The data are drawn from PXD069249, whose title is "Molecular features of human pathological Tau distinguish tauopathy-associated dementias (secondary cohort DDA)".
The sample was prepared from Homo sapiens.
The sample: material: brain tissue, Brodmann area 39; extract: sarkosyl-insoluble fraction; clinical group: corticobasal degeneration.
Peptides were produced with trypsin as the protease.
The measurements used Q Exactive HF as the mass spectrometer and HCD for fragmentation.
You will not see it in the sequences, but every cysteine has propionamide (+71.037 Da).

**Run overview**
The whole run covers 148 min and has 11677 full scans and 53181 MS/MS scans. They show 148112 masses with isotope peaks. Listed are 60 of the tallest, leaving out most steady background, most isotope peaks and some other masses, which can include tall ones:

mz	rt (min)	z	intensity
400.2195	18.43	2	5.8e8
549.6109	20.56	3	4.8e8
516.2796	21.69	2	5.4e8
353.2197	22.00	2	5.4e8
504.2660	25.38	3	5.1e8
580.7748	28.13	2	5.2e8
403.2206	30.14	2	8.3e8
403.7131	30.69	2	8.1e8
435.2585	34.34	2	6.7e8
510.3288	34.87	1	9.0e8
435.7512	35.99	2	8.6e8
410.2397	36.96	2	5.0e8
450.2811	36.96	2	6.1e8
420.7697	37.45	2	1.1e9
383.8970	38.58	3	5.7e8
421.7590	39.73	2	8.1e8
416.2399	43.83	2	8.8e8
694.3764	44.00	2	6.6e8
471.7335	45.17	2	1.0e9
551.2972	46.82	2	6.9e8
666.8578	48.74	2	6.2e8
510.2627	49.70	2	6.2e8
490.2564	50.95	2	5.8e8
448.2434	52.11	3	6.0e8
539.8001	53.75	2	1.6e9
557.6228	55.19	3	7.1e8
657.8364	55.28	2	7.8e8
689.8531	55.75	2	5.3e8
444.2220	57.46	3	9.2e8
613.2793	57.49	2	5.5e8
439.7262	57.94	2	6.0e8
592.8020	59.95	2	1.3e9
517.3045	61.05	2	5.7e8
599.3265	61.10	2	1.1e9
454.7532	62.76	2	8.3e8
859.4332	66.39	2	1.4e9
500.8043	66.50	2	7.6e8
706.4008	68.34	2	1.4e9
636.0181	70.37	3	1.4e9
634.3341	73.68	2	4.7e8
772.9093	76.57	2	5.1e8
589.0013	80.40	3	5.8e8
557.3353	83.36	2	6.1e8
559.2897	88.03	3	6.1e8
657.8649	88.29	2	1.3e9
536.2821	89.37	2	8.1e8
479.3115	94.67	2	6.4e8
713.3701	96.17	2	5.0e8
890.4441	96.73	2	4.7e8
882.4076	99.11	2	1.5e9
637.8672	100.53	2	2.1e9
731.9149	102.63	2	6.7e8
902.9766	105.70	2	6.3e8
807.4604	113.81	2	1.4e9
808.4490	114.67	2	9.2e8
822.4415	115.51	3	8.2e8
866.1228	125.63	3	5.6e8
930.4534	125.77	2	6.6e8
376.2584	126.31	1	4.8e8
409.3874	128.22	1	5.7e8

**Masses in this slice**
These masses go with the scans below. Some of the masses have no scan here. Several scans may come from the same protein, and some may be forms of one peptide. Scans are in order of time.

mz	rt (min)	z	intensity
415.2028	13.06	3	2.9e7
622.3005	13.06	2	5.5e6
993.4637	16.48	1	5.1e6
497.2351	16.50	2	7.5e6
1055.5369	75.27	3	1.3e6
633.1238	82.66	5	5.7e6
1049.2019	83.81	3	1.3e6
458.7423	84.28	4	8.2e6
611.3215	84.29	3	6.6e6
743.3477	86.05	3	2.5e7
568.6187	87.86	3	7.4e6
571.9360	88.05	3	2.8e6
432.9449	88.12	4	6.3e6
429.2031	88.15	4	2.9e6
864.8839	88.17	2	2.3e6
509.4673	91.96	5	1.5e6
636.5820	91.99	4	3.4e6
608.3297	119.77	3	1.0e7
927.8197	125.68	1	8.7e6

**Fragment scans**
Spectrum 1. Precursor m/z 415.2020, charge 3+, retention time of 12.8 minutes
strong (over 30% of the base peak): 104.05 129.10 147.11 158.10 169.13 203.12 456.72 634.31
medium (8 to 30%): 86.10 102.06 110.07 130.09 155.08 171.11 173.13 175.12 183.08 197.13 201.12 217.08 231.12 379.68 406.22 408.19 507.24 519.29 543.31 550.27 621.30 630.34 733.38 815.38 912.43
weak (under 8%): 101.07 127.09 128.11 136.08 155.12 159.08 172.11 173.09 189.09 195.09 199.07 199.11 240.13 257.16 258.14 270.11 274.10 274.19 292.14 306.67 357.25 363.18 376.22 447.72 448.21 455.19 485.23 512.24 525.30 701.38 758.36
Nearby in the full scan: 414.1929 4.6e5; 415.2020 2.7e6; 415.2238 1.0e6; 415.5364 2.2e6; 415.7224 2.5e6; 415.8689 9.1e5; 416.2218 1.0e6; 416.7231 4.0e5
Proposed sequence: MVTPGHACTQK
Conf.: very high, 99%
From: Fructose-bisphosphate aldolase A (ALDOA, P04075)
Peaks accounted for: 203.12 = a2, 104.05 = immonium M, 456.72 = y8^2, 129.10 = y1-H2O, 147.11 = y1, 155.08 = int. PG, 379.68 = y6^2, 130.09 = y1-NH3, 621.30 = y5, 110.07 = immonium H, 507.24 = y9^2, 815.38 = y7, 173.13 = int. VT-CO, 231.12 = b2, 408.19 = y7^2, 912.43 = y8, 171.11 = int. TP-CO, 550.27 = y4, 201.12 = int. VT, 292.14 = int. PGH, 758.36 = y6, 101.07 = immonium Q, 258.14 = y2-NH3, 199.11 = int. TP, 195.09 = int. GH, 127.09 = int. PG-CO, 376.22 = y3, 363.18 = int. PGHA, 448.21 = y8-NH3^2, 447.72 = y8-H2O^2, 257.16 = y2-H2O

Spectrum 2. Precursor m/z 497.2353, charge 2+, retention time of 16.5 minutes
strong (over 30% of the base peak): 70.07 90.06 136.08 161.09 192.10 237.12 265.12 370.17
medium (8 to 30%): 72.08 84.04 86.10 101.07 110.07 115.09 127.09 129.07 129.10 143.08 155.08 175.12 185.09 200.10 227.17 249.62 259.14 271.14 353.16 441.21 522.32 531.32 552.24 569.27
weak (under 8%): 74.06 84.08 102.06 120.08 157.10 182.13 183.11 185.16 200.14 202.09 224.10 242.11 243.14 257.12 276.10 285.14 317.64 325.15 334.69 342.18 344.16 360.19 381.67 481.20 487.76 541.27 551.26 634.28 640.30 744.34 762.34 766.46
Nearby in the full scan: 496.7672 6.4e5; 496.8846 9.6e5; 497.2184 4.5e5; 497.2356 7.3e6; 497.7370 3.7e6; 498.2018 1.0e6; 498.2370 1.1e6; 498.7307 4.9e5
Proposed sequence: YTPSGQAGAAA
Conf.: very high, 99%
From: Fructose-bisphosphate aldolase A (ALDOA, P04075)
Peaks accounted for: 161.09 = y2, 237.12 = a2, 70.07 = immonium P, 136.08 = immonium Y, 90.06 = y1, 265.12 = b2, 370.17 = int. PSGQ, 200.10 = int. AGA, 441.21 = int. PSGQA, 143.08 = y2-H2O, 271.14 = y4-H2O, 84.04 = immonium Q-NH3, 101.07 = immonium Q, 242.11 = int. PSG, 634.28 = b6, 344.16 = b3-H2O, 74.06 = immonium T, 224.10 = int. PSG-H2O, 360.19 = y5, 257.12 = int. GQA, 744.34 = b8-H2O, 762.34 = b8

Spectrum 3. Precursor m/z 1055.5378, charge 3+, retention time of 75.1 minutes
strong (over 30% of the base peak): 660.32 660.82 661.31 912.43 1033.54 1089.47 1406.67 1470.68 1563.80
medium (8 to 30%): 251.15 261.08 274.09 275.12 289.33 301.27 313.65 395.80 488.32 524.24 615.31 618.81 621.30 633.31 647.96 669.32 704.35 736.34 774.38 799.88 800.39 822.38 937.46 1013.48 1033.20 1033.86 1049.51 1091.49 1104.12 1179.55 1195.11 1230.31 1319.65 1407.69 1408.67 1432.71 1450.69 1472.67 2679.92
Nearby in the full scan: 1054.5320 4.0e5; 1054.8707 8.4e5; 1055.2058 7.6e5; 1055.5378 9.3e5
Proposed sequence: ALSDHHIYLEGTLLKPNM[+15.9949]VTPGHACTQK at M+3
Conf.: high, 85%
From: Fructose-bisphosphate aldolase A (ALDOA, P04075)
Peaks accounted for: 912.43 = y8, 1470.68 = y13, 660.82 = b12-H2O^2 iso1, 660.32 = b12-H2O^2, 661.31 = b6, 1563.80 = b14, 1319.65 = b12-H2O, 1432.71 = b13-H2O, 251.15 = int. HI, 774.38 = b7, 633.31 = a6, 669.32 = b12^2, 621.30 = y5, 1013.48 = y9, 1033.20 = precursor-CH4SO^3, 800.39 = y14^2 iso1, 524.24 = b5, 1179.55 = b10, 937.46 = b8, 618.81 = b11^2, 799.88 = y14^2, 275.12 = int. HH

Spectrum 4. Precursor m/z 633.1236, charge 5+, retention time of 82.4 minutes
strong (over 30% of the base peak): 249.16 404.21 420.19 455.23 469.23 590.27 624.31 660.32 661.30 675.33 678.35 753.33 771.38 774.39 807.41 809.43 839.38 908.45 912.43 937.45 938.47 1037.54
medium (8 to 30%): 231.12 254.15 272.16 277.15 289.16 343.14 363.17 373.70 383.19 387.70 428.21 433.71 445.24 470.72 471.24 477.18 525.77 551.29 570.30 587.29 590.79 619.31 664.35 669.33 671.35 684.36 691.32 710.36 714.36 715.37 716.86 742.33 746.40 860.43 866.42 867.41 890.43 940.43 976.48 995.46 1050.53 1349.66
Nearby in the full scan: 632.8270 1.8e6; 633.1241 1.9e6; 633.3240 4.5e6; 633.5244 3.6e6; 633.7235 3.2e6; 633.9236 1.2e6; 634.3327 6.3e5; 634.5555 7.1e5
Proposed sequence: ALSDHHIYLEGTLLKPNM[+15.9949]VTPGHACTQK
Conf.: high, 90%
From: Fructose-bisphosphate aldolase A (ALDOA, P04075)
Peaks accounted for: 661.30 = b6, 774.39 = b7, 469.23 = b8^2, 937.45 = b8, 912.43 = y8, 660.32 = b12-H2O^2, 387.70 = b7^2, 525.77 = b9^2, 1050.53 = b9, 254.15 = b3-H2O, 669.33 = b12^2, 716.86 = b13-H2O^2, 272.16 = b3, 746.40 = a7

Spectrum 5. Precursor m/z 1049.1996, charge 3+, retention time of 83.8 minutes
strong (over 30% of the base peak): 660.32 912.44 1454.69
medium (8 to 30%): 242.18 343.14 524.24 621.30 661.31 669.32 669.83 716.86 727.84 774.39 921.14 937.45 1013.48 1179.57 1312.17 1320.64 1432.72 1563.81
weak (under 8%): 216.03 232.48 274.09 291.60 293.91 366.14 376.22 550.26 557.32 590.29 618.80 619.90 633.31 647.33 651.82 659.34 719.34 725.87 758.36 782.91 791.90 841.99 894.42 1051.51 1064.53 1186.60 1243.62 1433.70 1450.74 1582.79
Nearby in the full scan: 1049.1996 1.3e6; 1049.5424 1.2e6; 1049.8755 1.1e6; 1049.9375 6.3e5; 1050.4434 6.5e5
Compared with scan 4, the neutral mass is about 16.00 Da lighter. Recurring here: that scan's b6, b7, b8, b12^2 and y8.
Proposed sequence: ALSDHHIYLEGTLLKPNMVTPGHACTQK
Conf.: very high, 99%
From: Fructose-bisphosphate aldolase A (ALDOA, P04075)
Peaks accounted for: 1454.69 = y13, 912.44 = y8, 660.32 = b12-H2O^2, 661.31 = b6, 669.83 = b12^2 iso1, 1563.81 = b14, 774.39 = b7, 1013.48 = y9, 716.86 = b13-H2O^2, 1179.57 = b10, 1432.72 = b13-H2O, 621.30 = y5, 669.32 = b12^2, 727.84 = y13^2, 937.45 = b8, 524.24 = b5, 343.14 = int. PNM, 242.18 = int. LK, 1582.79 = y14, 633.31 = a6, 758.36 = y6, 725.87 = b13^2, 618.80 = b11^2, 1186.60 = y21^2, 1450.74 = b13, 550.26 = y4, 894.42 = y8-H2O, 719.34 = y13-NH3^2, 791.90 = y14^2, 590.29 = b10^2, 376.22 = y3

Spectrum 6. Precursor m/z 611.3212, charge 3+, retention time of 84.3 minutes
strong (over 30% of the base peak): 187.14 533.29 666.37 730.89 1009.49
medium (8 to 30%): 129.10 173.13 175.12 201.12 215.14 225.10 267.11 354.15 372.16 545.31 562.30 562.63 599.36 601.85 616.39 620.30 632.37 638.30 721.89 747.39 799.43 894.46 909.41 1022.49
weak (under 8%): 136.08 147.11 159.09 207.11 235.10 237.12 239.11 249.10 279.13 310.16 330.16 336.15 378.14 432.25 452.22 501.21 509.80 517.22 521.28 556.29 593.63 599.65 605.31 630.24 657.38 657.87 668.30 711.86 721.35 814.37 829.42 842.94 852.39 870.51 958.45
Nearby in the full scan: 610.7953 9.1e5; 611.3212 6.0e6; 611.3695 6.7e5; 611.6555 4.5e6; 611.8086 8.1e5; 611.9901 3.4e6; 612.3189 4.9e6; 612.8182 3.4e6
Proposed sequence: FSHEEIAMATVTALRR
Conf.: very high, 99%
From: Fructose-bisphosphate aldolase A (ALDOA, P04075)
Peaks accounted for: 730.89 = y13^2, 533.29 = y14^3, 666.37 = y12^2, 562.63 = y15^3 iso1, 601.85 = y11^2, 175.12 = y1, 545.31 = y10^2, 562.30 = y15^3, 799.43 = y14^2, 201.12 = int. TV, 372.16 = b3, 225.10 = int. SH, 267.11 = int. HE, 173.13 = int. TV-CO, 721.89 = y13-H2O^2, 354.15 = b3-H2O, 616.39 = y5, 599.36 = y5-NH3, 605.31 = precursor-H2O^3, 207.11 = a2, 870.51 = y8-NH3, 509.80 = y9^2, 814.37 = b7, 501.21 = b4, 630.24 = b5, 829.42 = b15^2, 657.87 = y12-H2O^2 iso1, 235.10 = b2, 842.94 = y15^2, 249.10 = int. HE-H2O, 239.11 = int. HE-CO, 657.38 = y12-H2O^2

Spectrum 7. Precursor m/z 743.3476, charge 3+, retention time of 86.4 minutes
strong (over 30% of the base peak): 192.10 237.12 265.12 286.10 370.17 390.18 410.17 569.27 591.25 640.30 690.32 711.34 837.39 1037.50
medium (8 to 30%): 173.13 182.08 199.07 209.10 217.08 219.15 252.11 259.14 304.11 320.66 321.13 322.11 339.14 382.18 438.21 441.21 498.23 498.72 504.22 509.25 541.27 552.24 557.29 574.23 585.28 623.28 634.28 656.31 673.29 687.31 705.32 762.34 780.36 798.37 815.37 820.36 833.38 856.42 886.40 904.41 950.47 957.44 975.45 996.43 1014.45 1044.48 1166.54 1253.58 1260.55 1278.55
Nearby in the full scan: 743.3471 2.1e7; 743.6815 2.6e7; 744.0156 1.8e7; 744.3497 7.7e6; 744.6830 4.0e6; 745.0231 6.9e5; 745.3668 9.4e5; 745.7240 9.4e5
Against scan 2, this peptide measures about 1234.56 Da heavier. The peaks in common include that scan's b2, b6 and b8.
Proposed sequence: YTPSGQAGAAASESLFVSNHAY
Conf.: very high, 99%
From: Fructose-bisphosphate aldolase A (ALDOA, P04075)
Peaks accounted for: 837.39 = y7, 591.25 = y5, 690.32 = y6, 237.12 = a2, 390.18 = y3, 265.12 = b2, 370.17 = int. PSGQ, 1037.50 = y9, 286.10 = int. SES-H2O, 339.14 = int. SNH, 833.38 = b9, 1260.55 = b14-H2O, 441.21 = int. PSGQA, 950.47 = y8, 904.41 = b10, 975.45 = b11, 504.22 = y4, 199.07 = int. SE-H2O, 1253.58 = y11, 209.10 = int. HA, 574.23 = y5-NH3, 815.37 = b9-H2O, 820.36 = y7-NH3, 252.11 = int. NH, 886.40 = b10-H2O, 217.08 = int. SE, 438.21 = int. VSNH, 498.23 = int. PSGQAG, 634.28 = b6, 687.31 = b7-H2O, 321.13 = int. SNH-H2O, 762.34 = b8, 1044.48 = b12-H2O, 673.29 = y6-NH3, 1166.54 = y10, 957.44 = b11-H2O, 705.32 = b7, 182.08 = y1, 304.11 = int. SES, 1278.55 = b14

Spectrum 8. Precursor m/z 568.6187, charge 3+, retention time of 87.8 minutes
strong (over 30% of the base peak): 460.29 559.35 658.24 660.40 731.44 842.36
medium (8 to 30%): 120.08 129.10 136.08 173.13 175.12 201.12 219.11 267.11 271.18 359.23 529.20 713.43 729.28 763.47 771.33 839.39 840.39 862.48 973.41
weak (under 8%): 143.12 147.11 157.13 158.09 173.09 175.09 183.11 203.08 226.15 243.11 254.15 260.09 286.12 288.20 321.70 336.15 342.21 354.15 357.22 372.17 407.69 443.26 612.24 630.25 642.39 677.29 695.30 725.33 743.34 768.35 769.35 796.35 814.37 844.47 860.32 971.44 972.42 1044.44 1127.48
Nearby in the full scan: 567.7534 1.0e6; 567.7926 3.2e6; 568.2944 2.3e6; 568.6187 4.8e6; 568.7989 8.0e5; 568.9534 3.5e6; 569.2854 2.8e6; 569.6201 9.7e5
Proposed sequence: FS[+27.9949]HEEIAMATVTALR
Conf.: very low, 35%
Alternative assignments: [+27.9949]-FSHEEIAMATVTALR, very low, 10%
From: Fructose-bisphosphate aldolase A (ALDOA, P04075), if the peptide is right
Peaks accounted for (first sequence): 460.29 = y4, 842.36 = b7, 660.40 = y6, 559.35 = y5, 731.44 = y7, 658.24 = b5, 771.33 = b6, 175.12 = y1, 713.43 = y7-H2O, 120.08 = immonium F, 173.13 = int. TV-CO, 973.41 = b8, 529.20 = b4, 862.48 = y8, 271.18 = y2-NH3, 201.12 = int. TV, 844.47 = y8-H2O, 288.20 = y2, 814.37 = a7, 1044.44 = b9, 175.09 = int. AM-CO, 173.09 = int. AT, 1127.48 = b10-H2O, 743.34 = a6, 630.25 = a5, 357.22 = y7-H2O^2, 203.08 = int. AM, 642.39 = y6-H2O, 342.21 = y3-NH3, 321.70 = y6-H2O^2, 443.26 = y4-NH3, 183.11 = int. TV-H2O, 158.09 = y1-NH3

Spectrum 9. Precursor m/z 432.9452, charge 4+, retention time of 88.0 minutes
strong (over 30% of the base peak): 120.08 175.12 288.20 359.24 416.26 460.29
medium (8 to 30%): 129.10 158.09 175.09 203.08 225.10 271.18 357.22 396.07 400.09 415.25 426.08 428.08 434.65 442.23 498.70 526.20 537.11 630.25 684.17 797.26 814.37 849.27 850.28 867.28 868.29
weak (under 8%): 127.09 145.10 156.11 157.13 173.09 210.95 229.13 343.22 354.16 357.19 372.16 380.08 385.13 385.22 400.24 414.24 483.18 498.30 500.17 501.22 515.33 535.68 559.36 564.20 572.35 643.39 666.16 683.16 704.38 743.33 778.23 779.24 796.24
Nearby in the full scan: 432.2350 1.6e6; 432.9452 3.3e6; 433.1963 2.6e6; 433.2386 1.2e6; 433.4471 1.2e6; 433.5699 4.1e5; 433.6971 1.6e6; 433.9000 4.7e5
Compared with scan 6, the neutral mass is about 103.19 Da lighter. Recurring here: that scan's b3, b4 and y1.
Proposed sequence: FSHEEIAMATVTALR and an iron(III) ion in place of three protons (+52.911 Da), position not fixed by the fragments
Conf.: high, 90%
From: Fructose-bisphosphate aldolase A (ALDOA, P04075)
Peaks accounted for: 120.08 = immonium F, 359.24 = y3, 460.29 = y4, 288.20 = y2, 175.12 = y1, 271.18 = y2-NH3, 225.10 = int. SH, 867.28 = b7, 357.22 = y7-H2O^2, 175.09 = int. AM-CO, 158.09 = y1-NH3, 850.28 = b7-H2O iso1, 203.08 = int. AM, 849.27 = b7-H2O, 372.16 = b3, 559.36 = y5, 683.16 = b5, 145.10 = int. AT-CO, 173.09 = int. AT, 796.24 = b6, 501.22 = b4, 778.23 = b6-H2O, 643.39 = y6-NH3, 354.16 = b3-H2O

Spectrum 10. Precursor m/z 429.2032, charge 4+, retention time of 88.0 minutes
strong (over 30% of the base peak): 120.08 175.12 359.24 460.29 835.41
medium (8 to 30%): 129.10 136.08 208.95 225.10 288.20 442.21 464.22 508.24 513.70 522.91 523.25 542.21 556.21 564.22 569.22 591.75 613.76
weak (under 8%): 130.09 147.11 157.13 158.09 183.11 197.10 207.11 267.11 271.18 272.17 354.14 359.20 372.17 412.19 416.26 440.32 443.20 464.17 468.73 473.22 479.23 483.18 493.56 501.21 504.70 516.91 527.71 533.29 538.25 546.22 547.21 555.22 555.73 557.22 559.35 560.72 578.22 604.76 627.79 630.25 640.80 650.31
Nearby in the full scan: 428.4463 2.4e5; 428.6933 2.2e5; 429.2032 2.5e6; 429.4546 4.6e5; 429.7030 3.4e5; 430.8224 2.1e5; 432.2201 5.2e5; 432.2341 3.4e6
Against scan 9, this peptide measures about 14.97 Da lighter. The peaks in common include scan 9's b3, b4, y1, y2, y3, y4 and y5.
Proposed sequence: FSHEEIAMATVTALR with a calcium ion in place of two protons (+37.947 Da) (unlocalised)
Conf.: high, 90%
From: Fructose-bisphosphate aldolase A (ALDOA, P04075)
Peaks accounted for: 120.08 = immonium F, 359.24 = y3, 460.29 = y4, 175.12 = y1, 288.20 = y2, 569.22 = b10-H2O^2, 523.25 = y14^3 iso1, 225.10 = int. SH, 522.91 = y14^3, 158.09 = y1-NH3, 271.18 = y2-NH3, 578.22 = b10^2, 527.71 = b9^2, 372.17 = b3, 207.11 = a2, 501.21 = b4, 267.11 = int. HE, 197.10 = int. SH-CO, 483.18 = b8-H2O^2, 559.35 = y5

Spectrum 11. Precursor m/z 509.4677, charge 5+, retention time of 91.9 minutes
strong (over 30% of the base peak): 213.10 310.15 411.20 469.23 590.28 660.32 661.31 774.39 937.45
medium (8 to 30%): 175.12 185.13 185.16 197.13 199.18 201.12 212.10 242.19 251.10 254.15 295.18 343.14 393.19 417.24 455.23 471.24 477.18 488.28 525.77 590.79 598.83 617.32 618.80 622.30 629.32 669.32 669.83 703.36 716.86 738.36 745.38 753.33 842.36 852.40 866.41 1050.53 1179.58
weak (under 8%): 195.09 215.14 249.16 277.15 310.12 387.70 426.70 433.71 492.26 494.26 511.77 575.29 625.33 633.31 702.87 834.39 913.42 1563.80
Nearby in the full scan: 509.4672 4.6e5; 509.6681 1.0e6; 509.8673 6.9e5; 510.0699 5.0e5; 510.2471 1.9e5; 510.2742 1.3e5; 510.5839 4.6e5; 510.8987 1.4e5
Relative to scan 5, the neutral mass is about 602.27 Da lighter. The peaks in common include scan 5's b6, b7, b8, b10, b10^2, b11^2, b12^2 and b14. Moved by the same mass, divided by the ion's charge: scan 5's y9 to 411.20 (y4 here), y13 to 852.40 (y8 here), y13^2 to 426.70 (y8^2 here).
Proposed sequence: ALSDHHIYLEGTLLKPNMVTPGH
Conf.: very high, 99%
From: Fructose-bisphosphate aldolase A (ALDOA, P04075)
Peaks accounted for: 310.15 = y3, 411.20 = y4, 213.10 = y2, 661.31 = b6, 660.32 = b12-H2O^2, 590.28 = b10^2, 469.23 = b8^2, 937.45 = b8, 774.39 = b7, 852.40 = y8, 212.10 = int. PN, 525.77 = b9^2, 716.86 = b13-H2O^2, 343.14 = int. PNM, 185.13 = b2, 669.83 = b12^2 iso1, 669.32 = b12^2, 1050.53 = b9, 393.19 = y4-H2O, 201.12 = int. LS, 1179.58 = b10, 477.18 = int. SDHH, 471.24 = int. KPNM, 618.80 = b11^2, 254.15 = b3-H2O, 197.13 = int. TL-H2O, 242.19 = int. LK, 426.70 = y8^2, 387.70 = b7^2, 195.09 = y2-H2O, 215.14 = int. TL, 249.16 = int. IY-CO, 277.15 = int. IY, 834.39 = y8-H2O, 1563.80 = b14, 492.26 = y5-H2O

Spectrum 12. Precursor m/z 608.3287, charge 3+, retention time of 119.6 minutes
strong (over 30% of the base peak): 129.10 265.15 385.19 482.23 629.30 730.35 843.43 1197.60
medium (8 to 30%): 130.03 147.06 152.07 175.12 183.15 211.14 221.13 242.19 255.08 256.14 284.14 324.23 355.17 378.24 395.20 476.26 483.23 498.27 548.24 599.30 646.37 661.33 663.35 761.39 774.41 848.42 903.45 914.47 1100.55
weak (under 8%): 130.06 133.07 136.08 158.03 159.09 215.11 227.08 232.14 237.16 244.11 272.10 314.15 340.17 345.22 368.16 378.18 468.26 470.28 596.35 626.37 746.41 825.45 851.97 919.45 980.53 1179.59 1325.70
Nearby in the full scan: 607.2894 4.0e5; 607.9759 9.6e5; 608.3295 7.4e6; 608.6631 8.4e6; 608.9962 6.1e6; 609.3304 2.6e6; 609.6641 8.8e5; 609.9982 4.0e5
Proposed sequence: CPLLKPWALTFSYGR
Conf.: very high, 99%
From: Fructose-bisphosphate aldolase A (ALDOA, P04075)
Peaks accounted for: 1197.60 = y10, 730.35 = y6, 629.30 = y5, 482.23 = y4, 843.43 = y7, 385.19 = b3, 914.47 = y8, 147.06 = a1, 211.14 = int. PL, 242.19 = int. LK, 284.14 = int. PW, 355.17 = int. PWA, 1100.55 = y9, 663.35 = y11^2, 395.20 = y3, 183.15 = int. PL-CO, 175.12 = y1, 324.23 = int. PLL, 498.27 = b4, 599.30 = y10^2, 256.14 = int. PW-CO, 1325.70 = y11, 136.08 = immonium Y, 1179.59 = y10-H2O, 980.53 = b8, 159.09 = immonium W, 468.26 = int. PWAL, 244.11 = a2, 378.18 = y3-NH3, 470.28 = a4, 626.37 = b5, 272.10 = b2, 215.11 = y2-NH3, 232.14 = y2
Likely interfering peptide: RFDEILEASDGIMVAR (3+, m/z 607.98): 345.22 = y3, 476.26 = y4, 548.24 = b4, 646.37 = y6, 661.33 = b5, 761.39 = y7, 774.41 = b6, 848.42 = y8, 903.45 = b7

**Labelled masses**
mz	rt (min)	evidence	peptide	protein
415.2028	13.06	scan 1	MVTPGHACTQK	ALDOA
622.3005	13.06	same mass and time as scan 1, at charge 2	MVTPGHACTQK	ALDOA
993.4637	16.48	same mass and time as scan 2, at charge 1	YTPSGQAGAAA	ALDOA
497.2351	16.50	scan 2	YTPSGQAGAAA	ALDOA
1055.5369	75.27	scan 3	ALSDHHIYLEGTLLKPNM[+15.9949]VTPGHACTQK at M+3	ALDOA
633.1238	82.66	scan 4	ALSDHHIYLEGTLLKPNM[+15.9949]VTPGHACTQK	ALDOA
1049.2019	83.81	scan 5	ALSDHHIYLEGTLLKPNMVTPGHACTQK	ALDOA
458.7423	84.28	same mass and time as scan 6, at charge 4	FSHEEIAMATVTALRR	ALDOA
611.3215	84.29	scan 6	FSHEEIAMATVTALRR	ALDOA
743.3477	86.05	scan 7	YTPSGQAGAAASESLFVSNHAY	ALDOA
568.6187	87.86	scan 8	FS[+27.9949]HEEIAMATVTALR (only a guess)	ALDOA, if the peptide is right
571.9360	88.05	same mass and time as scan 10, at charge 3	FSHEEIAMATVTALR + a calcium ion in place of two protons (+37.947 Da) (site open)	ALDOA
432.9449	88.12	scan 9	FSHEEIAMATVTALR, carrying an iron(III) ion in place of three protons (+52.911 Da) at an undetermined site	ALDOA
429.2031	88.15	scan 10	FSHEEIAMATVTALR + a calcium ion in place of two protons (+37.947 Da) (site open)	ALDOA
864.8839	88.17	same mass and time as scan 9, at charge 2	FSHEEIAMATVTALR, carrying an iron(III) ion in place of three protons (+52.911 Da) at an undetermined site	ALDOA
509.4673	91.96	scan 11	ALSDHHIYLEGTLLKPNMVTPGH	ALDOA
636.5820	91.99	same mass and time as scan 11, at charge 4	ALSDHHIYLEGTLLKPNMVTPGH	ALDOA
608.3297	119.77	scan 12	CPLLKPWALTFSYGR	ALDOA
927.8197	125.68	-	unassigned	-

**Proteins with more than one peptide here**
- Scans 1, 2, 3, 4, 5, 6, 7, 9, 10, 11 and 12: 8 peptides of Fructose-bisphosphate aldolase A (ALDOA, P04075). These scans cover residues 216-259, 290-304 and 343-364 of its 364 residues. Scan 8 may belong here too.